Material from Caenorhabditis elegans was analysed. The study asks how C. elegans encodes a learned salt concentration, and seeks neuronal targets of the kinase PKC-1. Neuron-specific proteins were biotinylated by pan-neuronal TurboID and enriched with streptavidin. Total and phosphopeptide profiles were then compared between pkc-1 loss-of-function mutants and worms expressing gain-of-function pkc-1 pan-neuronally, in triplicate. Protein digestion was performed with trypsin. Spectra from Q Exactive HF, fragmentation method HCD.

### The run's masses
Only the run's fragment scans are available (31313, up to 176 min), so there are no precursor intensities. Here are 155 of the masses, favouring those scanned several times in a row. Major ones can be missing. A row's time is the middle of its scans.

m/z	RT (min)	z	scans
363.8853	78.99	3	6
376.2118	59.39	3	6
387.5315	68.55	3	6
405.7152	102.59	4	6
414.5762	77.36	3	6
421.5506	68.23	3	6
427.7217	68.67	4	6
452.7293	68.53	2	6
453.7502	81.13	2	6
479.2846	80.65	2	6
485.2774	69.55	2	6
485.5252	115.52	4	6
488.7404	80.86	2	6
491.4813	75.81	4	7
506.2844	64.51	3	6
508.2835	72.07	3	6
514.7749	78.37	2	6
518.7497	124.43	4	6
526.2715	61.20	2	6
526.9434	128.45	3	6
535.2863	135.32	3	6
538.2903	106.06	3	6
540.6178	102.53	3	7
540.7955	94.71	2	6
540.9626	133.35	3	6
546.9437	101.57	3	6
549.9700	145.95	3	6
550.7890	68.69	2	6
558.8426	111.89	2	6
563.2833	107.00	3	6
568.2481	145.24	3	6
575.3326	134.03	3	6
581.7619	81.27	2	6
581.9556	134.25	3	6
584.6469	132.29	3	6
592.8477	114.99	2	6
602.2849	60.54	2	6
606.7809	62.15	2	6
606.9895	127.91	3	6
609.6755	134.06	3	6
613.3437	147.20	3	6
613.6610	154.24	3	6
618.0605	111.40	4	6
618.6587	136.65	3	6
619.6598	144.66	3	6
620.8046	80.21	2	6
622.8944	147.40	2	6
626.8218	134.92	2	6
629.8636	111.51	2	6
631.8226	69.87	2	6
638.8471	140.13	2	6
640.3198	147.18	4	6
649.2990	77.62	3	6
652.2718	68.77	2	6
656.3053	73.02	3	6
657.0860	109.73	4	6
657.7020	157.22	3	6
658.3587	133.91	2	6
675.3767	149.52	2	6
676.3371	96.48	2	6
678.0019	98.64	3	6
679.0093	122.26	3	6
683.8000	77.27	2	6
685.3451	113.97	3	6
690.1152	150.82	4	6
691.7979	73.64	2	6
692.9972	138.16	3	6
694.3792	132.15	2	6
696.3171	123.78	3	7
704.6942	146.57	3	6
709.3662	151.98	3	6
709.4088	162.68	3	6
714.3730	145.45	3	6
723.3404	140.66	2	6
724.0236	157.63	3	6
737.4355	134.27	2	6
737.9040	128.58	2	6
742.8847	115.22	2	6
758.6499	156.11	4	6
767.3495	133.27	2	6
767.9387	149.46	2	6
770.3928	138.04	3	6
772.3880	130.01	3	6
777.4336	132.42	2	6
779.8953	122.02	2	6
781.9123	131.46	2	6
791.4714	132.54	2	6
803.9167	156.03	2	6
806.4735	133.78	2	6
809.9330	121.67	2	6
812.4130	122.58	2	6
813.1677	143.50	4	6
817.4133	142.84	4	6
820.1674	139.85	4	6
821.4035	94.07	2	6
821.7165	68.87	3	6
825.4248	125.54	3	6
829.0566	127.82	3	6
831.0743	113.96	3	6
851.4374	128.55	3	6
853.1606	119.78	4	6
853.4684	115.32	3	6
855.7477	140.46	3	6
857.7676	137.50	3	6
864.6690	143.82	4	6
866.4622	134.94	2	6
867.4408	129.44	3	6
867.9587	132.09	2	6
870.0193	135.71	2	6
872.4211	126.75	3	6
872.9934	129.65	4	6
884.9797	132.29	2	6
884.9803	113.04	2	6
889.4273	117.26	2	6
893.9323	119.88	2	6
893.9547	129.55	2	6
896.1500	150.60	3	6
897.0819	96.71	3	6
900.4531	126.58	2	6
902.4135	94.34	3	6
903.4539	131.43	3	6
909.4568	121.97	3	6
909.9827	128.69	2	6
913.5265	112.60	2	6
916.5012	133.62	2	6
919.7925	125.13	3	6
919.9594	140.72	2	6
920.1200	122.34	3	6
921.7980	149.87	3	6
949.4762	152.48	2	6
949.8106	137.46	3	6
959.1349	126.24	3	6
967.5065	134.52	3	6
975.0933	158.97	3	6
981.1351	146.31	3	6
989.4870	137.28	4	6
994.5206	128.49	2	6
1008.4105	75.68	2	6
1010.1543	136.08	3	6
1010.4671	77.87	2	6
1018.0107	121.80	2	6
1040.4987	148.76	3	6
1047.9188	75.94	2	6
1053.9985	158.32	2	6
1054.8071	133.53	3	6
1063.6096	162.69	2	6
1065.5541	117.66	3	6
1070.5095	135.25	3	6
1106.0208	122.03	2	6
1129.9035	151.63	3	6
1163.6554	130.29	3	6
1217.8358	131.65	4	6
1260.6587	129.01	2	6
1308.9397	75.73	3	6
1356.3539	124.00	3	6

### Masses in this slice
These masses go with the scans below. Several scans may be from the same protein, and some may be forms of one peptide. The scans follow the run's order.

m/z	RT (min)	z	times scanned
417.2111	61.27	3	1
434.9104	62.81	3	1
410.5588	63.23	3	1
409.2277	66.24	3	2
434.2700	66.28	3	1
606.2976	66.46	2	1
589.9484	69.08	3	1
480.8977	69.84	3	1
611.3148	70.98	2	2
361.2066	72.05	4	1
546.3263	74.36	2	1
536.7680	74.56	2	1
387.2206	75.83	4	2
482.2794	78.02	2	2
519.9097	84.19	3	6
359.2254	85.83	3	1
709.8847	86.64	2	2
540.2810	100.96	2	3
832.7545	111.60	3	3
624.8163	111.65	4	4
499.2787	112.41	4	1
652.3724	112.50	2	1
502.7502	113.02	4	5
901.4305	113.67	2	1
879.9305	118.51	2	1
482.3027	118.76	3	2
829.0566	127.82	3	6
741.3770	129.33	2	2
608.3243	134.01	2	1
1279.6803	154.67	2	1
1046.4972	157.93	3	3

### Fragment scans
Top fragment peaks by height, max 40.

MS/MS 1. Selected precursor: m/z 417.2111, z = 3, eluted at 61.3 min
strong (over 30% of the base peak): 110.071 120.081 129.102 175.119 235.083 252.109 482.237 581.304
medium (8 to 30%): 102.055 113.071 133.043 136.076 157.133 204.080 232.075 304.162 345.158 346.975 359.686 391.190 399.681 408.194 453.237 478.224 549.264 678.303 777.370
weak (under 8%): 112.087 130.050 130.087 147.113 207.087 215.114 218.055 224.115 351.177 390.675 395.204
Rank 1: C(+57.02)AIKVEASSER
Match confidence: 0.99
Source protein: AP complex subunit beta (apb-1, Q9N4F3)
Explained peaks:
Imm-E: 102.06
Imm-R-NH3: 112.09
a1: 133.04
y1: 175.12
a2: 204.08
b2: 232.08
y2: 304.16
b3: 345.16
y3: 391.19
y8 2+: 453.24
y4: 478.22
y5: 549.26
y6: 678.30
y7: 777.37

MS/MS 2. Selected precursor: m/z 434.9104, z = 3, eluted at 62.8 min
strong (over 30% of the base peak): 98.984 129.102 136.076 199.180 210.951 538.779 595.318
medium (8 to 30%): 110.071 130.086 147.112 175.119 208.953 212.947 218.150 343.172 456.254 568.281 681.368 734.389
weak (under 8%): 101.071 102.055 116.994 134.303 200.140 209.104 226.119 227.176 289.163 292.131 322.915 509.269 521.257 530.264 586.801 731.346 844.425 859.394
Rank 1: ILARDPQYQAK
Match confidence: 0.99
Source protein: Probable 3-hydroxyisobutyrate dehydrogenase, mitochondrial (B0250.5, Q9XTI0)
Explained peaks:
Imm-Q: 101.07
y1-H2O: 129.10
y1-NH3: 130.09
Imm-Y: 136.08
y1: 147.11
a2: 199.18
y2-H2O: 200.14
y2: 218.15
PQ internal: 226.12
b2: 227.18
QY internal: 292.13
ARD internal: 343.17
LARD internal: 456.25
y4: 509.27
y9-NH3 2+: 530.26
y9 2+: 538.78
y10-NH3 2+: 586.80
y10 2+: 595.32
y6: 734.39

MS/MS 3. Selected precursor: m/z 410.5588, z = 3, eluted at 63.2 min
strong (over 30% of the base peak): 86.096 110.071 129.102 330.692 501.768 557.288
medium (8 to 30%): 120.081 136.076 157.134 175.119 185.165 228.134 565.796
Rank 1: VQNLDETVRR
Match confidence: 0.90
Source protein: CYTH domain-containing protein (CELE_F35D11.4, Q20034)
Explained peaks:
Imm-L/I: 86.10
y1: 175.12
b2: 228.13
y5 2+: 330.69
y8 2+: 501.77
y9-NH3 2+: 557.29
y9 2+: 565.80

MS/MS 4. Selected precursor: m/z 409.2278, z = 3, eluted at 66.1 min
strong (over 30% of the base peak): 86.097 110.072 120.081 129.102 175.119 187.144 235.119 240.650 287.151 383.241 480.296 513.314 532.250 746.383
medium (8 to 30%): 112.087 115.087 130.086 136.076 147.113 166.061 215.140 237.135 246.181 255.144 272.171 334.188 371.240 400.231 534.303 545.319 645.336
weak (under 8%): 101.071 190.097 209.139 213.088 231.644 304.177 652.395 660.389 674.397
Rank 1: TIRYPDPHVK
Match confidence: 0.99
Source protein: Small ribosomal subunit protein eS4 (rps-4, Q9N3X2)
Explained peaks:
Imm-L/I: 86.10
Imm-H: 110.07
Imm-R-NH3: 112.09
y1-H2O: 129.10
y1-NH3: 130.09
Imm-Y: 136.08
y1: 147.11
a2: 187.14
HV-CO internal: 209.14
PD internal: 213.09
b2: 215.14
PH internal: 235.12
HV internal: 237.14
y4 2+: 240.65
y2: 246.18
PHV internal: 334.19
b3: 371.24
y3: 383.24
y4: 480.30
RYPD internal: 532.25
b4: 534.30
b6: 746.38

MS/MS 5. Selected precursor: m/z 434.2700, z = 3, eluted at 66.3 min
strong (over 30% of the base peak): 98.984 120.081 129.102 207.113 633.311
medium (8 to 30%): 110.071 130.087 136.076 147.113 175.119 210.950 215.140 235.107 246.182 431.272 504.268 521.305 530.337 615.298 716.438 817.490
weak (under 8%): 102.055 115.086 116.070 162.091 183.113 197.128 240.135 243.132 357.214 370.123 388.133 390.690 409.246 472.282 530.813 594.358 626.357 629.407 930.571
Rank 1: IKELTSVVQKR
Match confidence: 0.98
Source protein: Small ribosomal subunit protein uS3 (rps-3, P48152)
Explained peaks:
Imm-E: 102.06
y1: 175.12
y7 2+: 409.25
y3: 431.27
y9-H2O 2+: 521.31
y4: 530.34
y10 2+: 594.36
y5: 629.41
y6: 716.44
y7: 817.49
y8: 930.57

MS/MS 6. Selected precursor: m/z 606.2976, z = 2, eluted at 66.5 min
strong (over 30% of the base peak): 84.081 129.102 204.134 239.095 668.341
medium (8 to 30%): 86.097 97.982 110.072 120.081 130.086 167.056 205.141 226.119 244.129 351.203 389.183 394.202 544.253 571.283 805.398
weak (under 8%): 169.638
Rank 1: DKYHPGYFGK
Match confidence: 0.99
Source protein: Large ribosomal subunit protein uL15 (rpl-27a, Q9BKU5)
Explained peaks:
Imm-K-NH3: 84.08
Imm-H: 110.07
Imm-F: 120.08
y1-H2O: 129.10
y1-NH3: 130.09
y2: 204.13
b2-H2O: 226.12
b2: 244.13
y3: 351.20
b3-H2O: 389.18
b4: 544.25
y5: 571.28
y6: 668.34
y7: 805.40

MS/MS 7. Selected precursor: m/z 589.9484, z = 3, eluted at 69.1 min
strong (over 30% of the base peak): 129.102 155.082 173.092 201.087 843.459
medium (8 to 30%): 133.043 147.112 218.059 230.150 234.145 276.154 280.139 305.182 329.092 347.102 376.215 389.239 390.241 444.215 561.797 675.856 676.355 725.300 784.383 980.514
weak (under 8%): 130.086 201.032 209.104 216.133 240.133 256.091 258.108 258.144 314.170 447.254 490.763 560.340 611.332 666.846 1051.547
Rank 1: AEGC(+57.02)EVAAHPADIAAASK
Match confidence: 0.99
Source protein: Probable 3-hydroxyisobutyrate dehydrogenase, mitochondrial (B0250.5, Q9XTI0)
Explained peaks:
y1-H2O: 129.10
y1-NH3: 130.09
Imm-C(cam): 133.04
y1: 147.11
a2: 173.09
b2: 201.09
AH internal: 209.10
y2-H2O: 216.13
GC(+57.02) internal: 218.06
y2: 234.15
b3: 258.11
AAH internal: 280.14
y3: 305.18
EGC(+57.02)-H2O internal: 329.09
EGC(+57.02) internal: 347.10
y4: 376.22
y5: 447.25
y10 2+: 490.76
y6: 560.34
y12 2+: 561.80
y13 2+: 611.33
y14-H2O 2+: 666.85
y14 2+: 675.86
y16 2+: 784.38
y9: 843.46
y10: 980.51
y11: 1051.55

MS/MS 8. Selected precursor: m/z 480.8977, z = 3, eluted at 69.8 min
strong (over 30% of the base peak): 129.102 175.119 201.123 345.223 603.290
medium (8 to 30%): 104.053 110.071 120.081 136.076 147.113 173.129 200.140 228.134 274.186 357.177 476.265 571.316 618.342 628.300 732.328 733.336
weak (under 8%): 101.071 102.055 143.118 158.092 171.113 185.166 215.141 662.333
Rank 1: no reliable match

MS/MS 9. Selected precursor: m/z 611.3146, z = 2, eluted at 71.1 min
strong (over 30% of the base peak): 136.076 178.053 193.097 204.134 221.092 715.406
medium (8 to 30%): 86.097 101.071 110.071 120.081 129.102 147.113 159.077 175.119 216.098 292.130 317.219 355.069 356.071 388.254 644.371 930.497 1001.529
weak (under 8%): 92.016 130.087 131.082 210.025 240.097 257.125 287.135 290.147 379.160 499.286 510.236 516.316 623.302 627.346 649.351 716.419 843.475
Rank 1: GYASQAQQAIGK
Match confidence: 0.99
Source protein: Antitoxin (tpan-1, Q9XXE2)
Explained peaks:
Imm-L/I: 86.10
Imm-Q: 101.07
y1-H2O: 129.10
y1-NH3: 130.09
AS-CO internal: 131.08
Imm-Y: 136.08
y1: 147.11
AS internal: 159.08
a2: 193.10
y2: 204.13
SQ internal: 216.10
b2: 221.09
QQ internal: 257.13
ASQ internal: 287.14
b3: 292.13
y3: 317.22
b4: 379.16
y4: 388.25
y5-NH3: 499.29
y5: 516.32
y6-NH3: 627.35
y6: 644.37
y7: 715.41
y8: 843.48
y9: 930.50
y10: 1001.53

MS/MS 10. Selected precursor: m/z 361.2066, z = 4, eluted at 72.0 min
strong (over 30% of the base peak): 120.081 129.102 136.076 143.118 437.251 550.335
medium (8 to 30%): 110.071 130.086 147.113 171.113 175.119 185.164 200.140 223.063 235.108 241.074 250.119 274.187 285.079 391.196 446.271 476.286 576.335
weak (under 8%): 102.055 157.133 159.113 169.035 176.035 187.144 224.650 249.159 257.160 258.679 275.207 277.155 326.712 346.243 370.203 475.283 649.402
Rank 1: LKYALNYTEAKK
Match confidence: 0.99
Source protein: Small ribosomal subunit protein eS4 (rps-4, Q9N3X2)
Explained peaks:
Imm-E: 102.06
y1-H2O: 129.10
y1-NH3: 130.09
Imm-Y: 136.08
y1: 147.11
y2: 275.21
y3: 346.24
y6 2+: 370.20
LNY internal: 391.20
y4: 475.28
b4: 476.29
y5: 576.34

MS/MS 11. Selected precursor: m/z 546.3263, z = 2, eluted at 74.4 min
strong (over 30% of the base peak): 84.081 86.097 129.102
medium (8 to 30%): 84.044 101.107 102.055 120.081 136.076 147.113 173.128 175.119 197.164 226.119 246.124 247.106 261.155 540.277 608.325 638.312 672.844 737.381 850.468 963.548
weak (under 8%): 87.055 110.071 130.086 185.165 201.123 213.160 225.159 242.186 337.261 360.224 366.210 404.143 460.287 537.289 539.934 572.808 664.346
Rank 1: KLIVYDVNK
Match confidence: 0.99
Source protein: Probable 3-hydroxyisobutyrate dehydrogenase, mitochondrial (B0250.5, Q9XTI0)
Explained peaks:
Imm-K-NH3: 84.08
Imm-L/I: 86.10
Imm-N: 87.06
a1: 101.11
y1-H2O: 129.10
y1-NH3: 130.09
Imm-Y: 136.08
y1: 147.11
b2-NH3: 225.16
b2: 242.19
y2: 261.16
b3-H2O: 337.26
y3: 360.22
y5: 638.31
y6: 737.38
y7: 850.47
y8: 963.55

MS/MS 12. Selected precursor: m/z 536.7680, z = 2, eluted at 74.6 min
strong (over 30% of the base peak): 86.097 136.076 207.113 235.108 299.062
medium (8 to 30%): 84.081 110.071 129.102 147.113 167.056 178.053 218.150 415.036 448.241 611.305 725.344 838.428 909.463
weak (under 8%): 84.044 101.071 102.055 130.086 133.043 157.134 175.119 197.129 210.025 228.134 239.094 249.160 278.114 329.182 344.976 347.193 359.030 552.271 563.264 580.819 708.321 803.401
Rank 1: YALNYTEAK
Match confidence: 0.99
Source protein: Small ribosomal subunit protein eS4 (rps-4, Q9N3X2)
Explained peaks:
Imm-E-H2O: 84.04
Imm-K-NH3: 84.08
Imm-L/I: 86.10
Imm-E: 102.06
y1-H2O: 129.10
y1-NH3: 130.09
Imm-Y: 136.08
y1: 147.11
a2: 207.11
y2: 218.15
LN internal: 228.13
b2: 235.11
NY internal: 278.11
y3-H2O: 329.18
y3: 347.19
y4: 448.24
y5: 611.31
y6: 725.34
y7: 838.43
y8: 909.46

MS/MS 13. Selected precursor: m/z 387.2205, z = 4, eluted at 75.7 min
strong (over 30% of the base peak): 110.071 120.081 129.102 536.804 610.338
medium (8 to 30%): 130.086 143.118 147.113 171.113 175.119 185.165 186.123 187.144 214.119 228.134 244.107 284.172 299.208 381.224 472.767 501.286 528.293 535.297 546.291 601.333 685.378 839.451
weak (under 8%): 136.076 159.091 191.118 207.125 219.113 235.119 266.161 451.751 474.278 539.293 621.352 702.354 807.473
Rank 1: LGGVFAVRPNPGPHK
Match confidence: 0.99
Source protein: Small ribosomal subunit protein eS4 (rps-4, Q9N3X2)
Explained peaks:
Imm-H: 110.07
Imm-F: 120.08
y1-H2O: 129.10
y1-NH3: 130.09
a2: 143.12
y1: 147.11
b2: 171.11
y3 2+: 191.12
PH-CO internal: 207.13
GGV internal: 214.12
FA internal: 219.11
b3: 228.13
PH internal: 235.12
y2-H2O: 266.16
y2: 284.17
y3: 381.22
y8 2+: 451.75
y9 2+: 501.29
y10-NH3 2+: 528.29
y5: 535.30
y10 2+: 536.80
y11 2+: 610.34

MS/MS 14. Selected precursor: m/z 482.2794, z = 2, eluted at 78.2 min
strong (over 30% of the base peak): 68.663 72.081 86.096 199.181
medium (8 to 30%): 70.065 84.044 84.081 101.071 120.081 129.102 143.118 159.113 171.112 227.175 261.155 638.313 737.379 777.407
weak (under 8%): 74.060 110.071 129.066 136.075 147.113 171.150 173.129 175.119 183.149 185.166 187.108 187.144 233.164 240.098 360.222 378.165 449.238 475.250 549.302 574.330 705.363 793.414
Relative to scan 11, the neutral mass is about 128.09 Da lighter. The peaks in common include that scan's y1, y2, y3, y5 and y6.
Rank 1: LIVYDVNK
Match confidence: 0.99
Source protein: Probable 3-hydroxyisobutyrate dehydrogenase, mitochondrial (B0250.5, Q9XTI0)
Explained peaks:
Imm-V: 72.08
Imm-K-NH3: 84.08
Imm-L/I: 86.10
y1-H2O: 129.10
Imm-Y: 136.08
y1: 147.11
a2: 199.18
b2: 227.18
y2: 261.16
y3: 360.22
VYD internal: 378.17
y4: 475.25
y5: 638.31
y6: 737.38

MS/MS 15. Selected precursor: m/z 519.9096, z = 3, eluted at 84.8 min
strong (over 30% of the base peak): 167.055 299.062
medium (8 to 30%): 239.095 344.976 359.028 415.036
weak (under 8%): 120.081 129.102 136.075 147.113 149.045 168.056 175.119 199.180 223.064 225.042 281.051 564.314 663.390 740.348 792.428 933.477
Rank 1: none found

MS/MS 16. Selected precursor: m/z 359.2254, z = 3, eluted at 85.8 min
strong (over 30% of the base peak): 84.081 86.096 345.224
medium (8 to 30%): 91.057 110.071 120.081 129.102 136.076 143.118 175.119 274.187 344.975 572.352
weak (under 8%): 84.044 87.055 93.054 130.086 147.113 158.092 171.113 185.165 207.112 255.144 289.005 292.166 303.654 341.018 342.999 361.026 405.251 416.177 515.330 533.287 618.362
Rank 1: YKLVGGLAVR
Match confidence: 0.99
Source protein: Small ribosomal subunit protein uS3 (rps-3, P48152)
Explained peaks:
Imm-K-NH3: 84.08
Imm-L/I: 86.10
Imm-Y: 136.08
GL-CO internal: 143.12
y1-NH3: 158.09
GL internal: 171.11
y1: 175.12
y2: 274.19
b2: 292.17
y3: 345.22
b3: 405.25
y5: 515.33
y6: 572.35
b6: 618.36

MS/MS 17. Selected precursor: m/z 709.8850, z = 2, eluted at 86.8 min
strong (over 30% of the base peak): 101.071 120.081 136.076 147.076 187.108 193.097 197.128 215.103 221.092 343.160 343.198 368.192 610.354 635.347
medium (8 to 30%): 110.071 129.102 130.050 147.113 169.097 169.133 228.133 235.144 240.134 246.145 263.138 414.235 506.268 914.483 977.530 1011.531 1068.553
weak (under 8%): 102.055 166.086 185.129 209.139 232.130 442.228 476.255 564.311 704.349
Rank 1: DVQVPAAQPVAPVQ
Match confidence: 0.99
Source protein: Small ribosomal subunit protein uS3 (rps-3, P48152)
Explained peaks:
Imm-Q: 101.07
y1-NH3: 130.05
y1: 147.08
a2: 187.11
b2: 215.10
y2-H2O: 228.13
PAA internal: 240.13
y2: 246.15
b3: 343.16
y3: 343.20
PAAQ internal: 368.19
y4: 414.24
b4: 442.23
PAAQPV internal: 564.31
y6: 610.35
y10: 977.53
Another precursor seems to contribute: GYEGPPIEEVAEK, 2+, precursor 709.35. Ions: y1 147.11, b2 221.09, y6 704.35, y8 914.48, y9 1011.53, y10 1068.55

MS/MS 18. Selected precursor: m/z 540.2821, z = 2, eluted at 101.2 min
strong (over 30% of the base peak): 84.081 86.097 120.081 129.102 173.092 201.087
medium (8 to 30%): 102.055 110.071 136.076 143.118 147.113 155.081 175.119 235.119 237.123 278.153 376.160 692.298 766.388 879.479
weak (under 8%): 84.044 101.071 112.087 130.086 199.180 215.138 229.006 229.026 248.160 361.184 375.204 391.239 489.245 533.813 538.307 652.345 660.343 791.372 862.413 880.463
Rank 1: AELNNFLMK
Match confidence: 0.99
Source protein: Small ribosomal subunit protein uS3 (rps-3, P48152)
Explained peaks:
Imm-E-H2O: 84.04
Imm-K-NH3: 84.08
Imm-L/I: 86.10
Imm-E: 102.06
Imm-F: 120.08
y1-H2O: 129.10
y1-NH3: 130.09
y1: 147.11
a2: 173.09
b2: 201.09
y2: 278.15
NFL internal: 375.20
NNF internal: 376.16
y3: 391.24
LNNF internal: 489.25
y4: 538.31
y5: 652.35
y6: 766.39
y7: 879.48

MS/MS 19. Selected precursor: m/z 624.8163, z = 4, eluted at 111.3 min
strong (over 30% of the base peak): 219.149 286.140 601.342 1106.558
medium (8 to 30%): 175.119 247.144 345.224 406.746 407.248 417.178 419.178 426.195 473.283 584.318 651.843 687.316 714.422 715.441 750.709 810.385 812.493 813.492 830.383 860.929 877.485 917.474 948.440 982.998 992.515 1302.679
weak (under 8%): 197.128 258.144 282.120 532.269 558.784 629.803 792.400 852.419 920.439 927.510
Rank 1: FVDGLMIHSGHPVNDYIQQAVR
Match confidence: 0.99
Source protein: Small ribosomal subunit protein uS3 (rps-3, P48152)
Explained peaks:
y1: 175.12
PV internal: 197.13
a2: 219.15
b2: 247.14
HSG internal: 282.12
DGL internal: 286.14
y3: 345.22
DGLM internal: 417.18
HSGH internal: 419.18
PVND internal: 426.20
y4: 473.28
y5-NH3: 584.32
y5: 601.34
y11 2+: 651.84
y6: 714.42
y20 3+: 750.71
y14 2+: 792.40
b15 2+: 810.39
y15-NH3 2+: 852.42
y15 2+: 860.93
y7: 877.49
y16 2+: 917.47
y17 2+: 983.00
y8: 992.52
y9: 1106.56
y11: 1302.68

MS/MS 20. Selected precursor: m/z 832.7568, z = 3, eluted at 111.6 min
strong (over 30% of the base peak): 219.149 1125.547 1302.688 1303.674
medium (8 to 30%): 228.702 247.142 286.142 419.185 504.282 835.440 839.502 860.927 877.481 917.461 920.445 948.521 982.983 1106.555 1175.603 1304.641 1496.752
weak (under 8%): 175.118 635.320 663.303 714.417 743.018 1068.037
Same neutral mass as scan 19, at another charge and at about the same time. Shared peaks include that scan's y1, y6, y7, y9, y11, y15 2+, y16 2+ and y17 2+.
Rank 1: FVDGLMIHSGHPVNDYIQQAVR
Match confidence: 0.99
Source protein: Small ribosomal subunit protein uS3 (rps-3, P48152)
Explained peaks:
y1: 175.12
a2: 219.15
b2: 247.14
b4: 419.19
a6: 635.32
b6: 663.30
y6: 714.42
y15 2+: 860.93
y7: 877.48
y16 2+: 917.46
y17 2+: 982.98
y19 2+: 1068.04
y9: 1106.56
y20 2+: 1125.55
y11: 1302.69
y13: 1496.75

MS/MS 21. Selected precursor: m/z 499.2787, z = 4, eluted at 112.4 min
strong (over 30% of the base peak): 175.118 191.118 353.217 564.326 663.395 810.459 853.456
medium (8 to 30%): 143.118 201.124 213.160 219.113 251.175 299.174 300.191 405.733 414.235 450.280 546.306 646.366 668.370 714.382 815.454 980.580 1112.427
Rank 1: AFLRPETAQGIFVNFKR
Match confidence: 0.99
Source protein: Glycine--tRNA ligase (gars-1, Q10039)
Explained peaks:
y1: 175.12
a2: 191.12
b2: 219.11
y6 2+: 405.73
y3: 450.28
y9-NH3 2+: 546.31
y4: 564.33
y5-NH3: 646.37
y5: 663.40
b6: 714.38
y6: 810.46
b7: 815.45
y8: 980.58

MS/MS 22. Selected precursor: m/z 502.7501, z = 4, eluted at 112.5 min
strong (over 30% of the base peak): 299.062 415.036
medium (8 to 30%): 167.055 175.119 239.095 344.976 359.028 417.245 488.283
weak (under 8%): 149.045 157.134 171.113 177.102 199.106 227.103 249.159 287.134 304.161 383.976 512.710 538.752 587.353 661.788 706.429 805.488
Rank 1: TC(+57.02)HKFPTGFMDVVAIER
Match confidence: 0.90
Source protein: Small ribosomal subunit protein eS4 (rps-4, Q9N3X2)
Explained peaks:
y1: 175.12
y2-NH3: 287.13
y2: 304.16
y3: 417.25
y4: 488.28
b9 2+: 538.75
y5: 587.35
b11 2+: 661.79

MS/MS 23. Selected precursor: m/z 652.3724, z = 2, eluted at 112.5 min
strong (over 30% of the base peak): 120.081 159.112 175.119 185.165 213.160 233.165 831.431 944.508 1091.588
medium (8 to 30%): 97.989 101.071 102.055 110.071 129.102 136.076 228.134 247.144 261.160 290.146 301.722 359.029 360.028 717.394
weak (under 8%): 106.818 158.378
Rank 1: IVFLNSNIIDR
Match confidence: 0.99
Source protein: Retinol dehydrogenase 13 (dhs-24, Q9U1Y6)
Explained peaks:
Imm-F: 120.08
y1: 175.12
a2: 185.17
b2: 213.16
LN internal: 228.13
FL-CO internal: 233.17
VF internal: 247.14
FL internal: 261.16
y2: 290.15
y6: 717.39
y7: 831.43
y8: 944.51
y9: 1091.59

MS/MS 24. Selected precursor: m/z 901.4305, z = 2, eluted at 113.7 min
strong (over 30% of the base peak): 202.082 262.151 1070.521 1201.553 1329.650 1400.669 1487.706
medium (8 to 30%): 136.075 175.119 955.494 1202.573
Rank 1: SNLSAQMDGQTFFLSR
Match confidence: 0.99
Source protein: Retinol dehydrogenase 13 (dhs-24, Q9U1Y6)
Explained peaks:
y1: 175.12
b2: 202.08
y2: 262.15
y8: 955.49
y9: 1070.52
y10: 1201.55
y11: 1329.65
y12: 1400.67
y13: 1487.71

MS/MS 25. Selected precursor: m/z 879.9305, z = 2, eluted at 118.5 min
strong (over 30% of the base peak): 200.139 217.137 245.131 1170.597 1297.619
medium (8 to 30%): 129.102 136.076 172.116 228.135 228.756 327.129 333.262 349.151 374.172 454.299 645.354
Rank 1: MIETNPEEAVEAALNK
Match confidence: 0.90
Source protein: FHA domain-containing protein (edc-4, A0A8S4QCB9)
Explained peaks:
y1-H2O: 129.10
LN-CO internal: 200.14
a2: 217.14
LN internal: 228.14
b2: 245.13
b3: 374.17
y6: 645.35
y11: 1170.60

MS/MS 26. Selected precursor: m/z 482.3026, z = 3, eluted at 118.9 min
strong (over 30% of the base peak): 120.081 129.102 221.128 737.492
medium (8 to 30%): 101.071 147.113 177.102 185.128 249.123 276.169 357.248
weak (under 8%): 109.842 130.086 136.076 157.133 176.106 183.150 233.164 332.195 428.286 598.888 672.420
Rank 1: TFLAFKPLVAPIK
Match confidence: 0.99
Source protein: Glycine--tRNA ligase (gars-1, Q10039)
Explained peaks:
Imm-F: 120.08
y1-H2O: 129.10
y1-NH3: 130.09
y1: 147.11
LA-CO internal: 157.13
LA internal: 185.13
a2: 221.13
b2: 249.12
FK internal: 276.17
FLA internal: 332.20
y3: 357.25
y4: 428.29
y11 2+: 598.89
y12 2+: 672.42
y7: 737.49

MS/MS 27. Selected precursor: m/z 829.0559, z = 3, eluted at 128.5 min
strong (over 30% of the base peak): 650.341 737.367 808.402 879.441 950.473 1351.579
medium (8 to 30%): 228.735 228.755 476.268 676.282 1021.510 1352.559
Rank 1: LC(+57.02)YVAHDFESELAAAASSSSLEK
Match confidence: 0.90
Source protein: Actin (act-5, O45815)
Explained peaks:
y4: 476.27
y6: 650.34
b11 2+: 676.28
y7: 737.37
y8: 808.40
y9: 879.44
y10: 950.47
y11: 1021.51
b11: 1351.58

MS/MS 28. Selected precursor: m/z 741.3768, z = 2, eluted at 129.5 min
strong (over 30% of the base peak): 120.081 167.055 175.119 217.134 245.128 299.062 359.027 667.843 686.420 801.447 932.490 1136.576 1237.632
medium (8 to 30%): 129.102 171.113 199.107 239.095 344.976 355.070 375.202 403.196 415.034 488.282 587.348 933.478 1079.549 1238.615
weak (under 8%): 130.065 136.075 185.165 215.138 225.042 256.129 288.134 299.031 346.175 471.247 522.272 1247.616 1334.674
Relative to scan 22, this peptide measures about 526.23 Da lighter. Shared peaks include scan 22's y1, y4 and y5.
Rank 1: FPTGFMDVVAIER
Match confidence: 0.99
Source protein: Small ribosomal subunit protein eS4 (rps-4, Q9N3X2)
Explained peaks:
Imm-F: 120.08
VA internal: 171.11
y1: 175.12
PT internal: 199.11
a2: 217.13
b2: 245.13
PTG internal: 256.13
b3: 346.18
a4: 375.20
b4: 403.20
y4: 488.28
y5: 587.35
y12 2+: 667.84
y6: 686.42
y7: 801.45
y8: 932.49
y9: 1079.55
y10: 1136.58
y11: 1237.63
y12: 1334.67

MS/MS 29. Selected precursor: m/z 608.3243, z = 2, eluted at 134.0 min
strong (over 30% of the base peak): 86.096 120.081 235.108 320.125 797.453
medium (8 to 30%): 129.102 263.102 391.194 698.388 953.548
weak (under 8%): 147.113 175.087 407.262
Rank 1: DFGVVYQFLK
Match confidence: 0.99
Source protein: Probable 3-hydroxyisobutyrate dehydrogenase, mitochondrial (B0250.5, Q9XTI0)
Explained peaks:
Imm-L/I: 86.10
Imm-F: 120.08
y1-H2O: 129.10
y1: 147.11
a2: 235.11
b2: 263.10
b3: 320.13
y3: 407.26
y5: 698.39
y6: 797.45
y8: 953.55

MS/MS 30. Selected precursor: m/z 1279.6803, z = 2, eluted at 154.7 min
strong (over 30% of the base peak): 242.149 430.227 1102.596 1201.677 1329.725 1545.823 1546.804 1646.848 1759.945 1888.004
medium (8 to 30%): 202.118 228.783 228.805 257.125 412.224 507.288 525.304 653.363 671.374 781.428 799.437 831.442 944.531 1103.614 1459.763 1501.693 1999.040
Rank 1: IQTSLQQLTSEQVSALEEELLAK
Match confidence: 0.99
Source protein: Glycine--tRNA ligase (gars-1, Q10039)
Explained peaks:
b2: 242.15
QQ internal: 257.13
b4-H2O: 412.22
b4: 430.23
b5-H2O: 525.30
b6-H2O: 653.36
b6: 671.37
b7-H2O: 781.43
b7: 799.44
y7: 831.44
y8: 944.53
y10: 1102.60
y11: 1201.68
y12: 1329.73
y14: 1545.82
y15: 1646.85
y16: 1759.95
y17: 1888.00
y18-NH3: 1999.04

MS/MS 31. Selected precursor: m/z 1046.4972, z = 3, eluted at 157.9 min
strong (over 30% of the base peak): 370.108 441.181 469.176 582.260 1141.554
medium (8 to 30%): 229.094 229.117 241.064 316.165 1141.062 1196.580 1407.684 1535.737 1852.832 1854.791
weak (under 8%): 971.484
Rank 1: C(+39.99)PEVLFQPAFIGMEGAGIHETTYQSIMK
Match confidence: 0.40
Runners-up: another sequence or form (confidence 0.60)
Source protein: Actin (act-5, O45815), if the peptide is right
Explained peaks:
EV internal: 229.12
b2: 241.06
PAF internal: 316.17
b3: 370.11
a4: 441.18
b4: 469.18
b5: 582.26
y8: 971.48
y21 2+: 1141.06
y21 2+ isotope: 1141.55
y22-NH3 2+: 1196.58
y12: 1407.68
y14: 1535.74
y17: 1852.83

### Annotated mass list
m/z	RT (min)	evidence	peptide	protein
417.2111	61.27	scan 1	C(+57.02)AIKVEASSER	apb-1
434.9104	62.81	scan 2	ILARDPQYQAK	B0250.5
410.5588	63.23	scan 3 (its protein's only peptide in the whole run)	VQNLDETVRR	CYTH domain-containing protein (Q20034) (rests on one peptide)
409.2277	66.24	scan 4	TIRYPDPHVK	rps-4
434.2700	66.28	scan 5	IKELTSVVQKR	rps-3
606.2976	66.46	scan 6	DKYHPGYFGK	rpl-27a
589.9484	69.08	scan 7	AEGC(+57.02)EVAAHPADIAAASK	B0250.5
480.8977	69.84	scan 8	unassigned	-
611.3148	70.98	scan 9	GYASQAQQAIGK	tpan-1
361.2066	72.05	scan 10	LKYALNYTEAKK	rps-4
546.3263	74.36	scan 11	KLIVYDVNK	B0250.5
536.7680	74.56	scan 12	YALNYTEAK	rps-4
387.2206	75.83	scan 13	LGGVFAVRPNPGPHK	rps-4
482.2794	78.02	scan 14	LIVYDVNK	B0250.5
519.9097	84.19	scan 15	unassigned	-
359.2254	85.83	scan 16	YKLVGGLAVR	rps-3
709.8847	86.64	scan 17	DVQVPAAQPVAPVQ	rps-3
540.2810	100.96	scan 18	AELNNFLMK	rps-3
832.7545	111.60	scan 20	FVDGLMIHSGHPVNDYIQQAVR	rps-3
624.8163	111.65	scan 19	FVDGLMIHSGHPVNDYIQQAVR	rps-3
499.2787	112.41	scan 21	AFLRPETAQGIFVNFKR	gars-1
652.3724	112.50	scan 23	IVFLNSNIIDR	dhs-24
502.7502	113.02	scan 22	TC(+57.02)HKFPTGFMDVVAIER	rps-4
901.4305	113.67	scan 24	SNLSAQMDGQTFFLSR	dhs-24
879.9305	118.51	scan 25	MIETNPEEAVEAALNK	edc-4
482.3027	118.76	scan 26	TFLAFKPLVAPIK	gars-1
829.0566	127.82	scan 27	LC(+57.02)YVAHDFESELAAAASSSSLEK	act-5
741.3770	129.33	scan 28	FPTGFMDVVAIER	rps-4
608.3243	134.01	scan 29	DFGVVYQFLK	B0250.5
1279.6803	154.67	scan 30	IQTSLQQLTSEQVSALEEELLAK	gars-1
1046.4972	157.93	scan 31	C(+39.99)PEVLFQPAFIGMEGAGIHETTYQSIMK (only a guess)	act-5, if the peptide is right

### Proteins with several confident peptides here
- Scans 2, 7, 11, 14 and 29: 5 peptides of Probable 3-hydroxyisobutyrate dehydrogenase, mitochondrial (B0250.5, Q9XTI0). These scans cover residues 26-34, 42-59 and 275-295 of its 299 residues.
- Scans 4, 10, 12, 13, 22 and 28: 6 peptides of Small ribosomal subunit protein eS4 (rps-4, Q9N3X2). These scans cover residues 22-36, 51-62, 77-93 and 145-154 of its 259 residues.
- Scans 5, 16, 17, 18, 19 and 20: 5 peptides of Small ribosomal subunit protein uS3 (rps-3, P48152). These scans cover residues 21-29, 68-78, 109-118, 154-175 and 234-247 of its 247 residues.
- Scans 21, 26 and 30: 3 peptides of Glycine--tRNA ligase (gars-1, Q10039). These scans cover residues 304-320, 525-547 and 613-625 of its 742 residues.
- Scans 23 and 24: 2 peptides of Retinol dehydrogenase 13 (dhs-24, Q9U1Y6). These scans cover residues 183-193 and 252-267 of its 384 residues.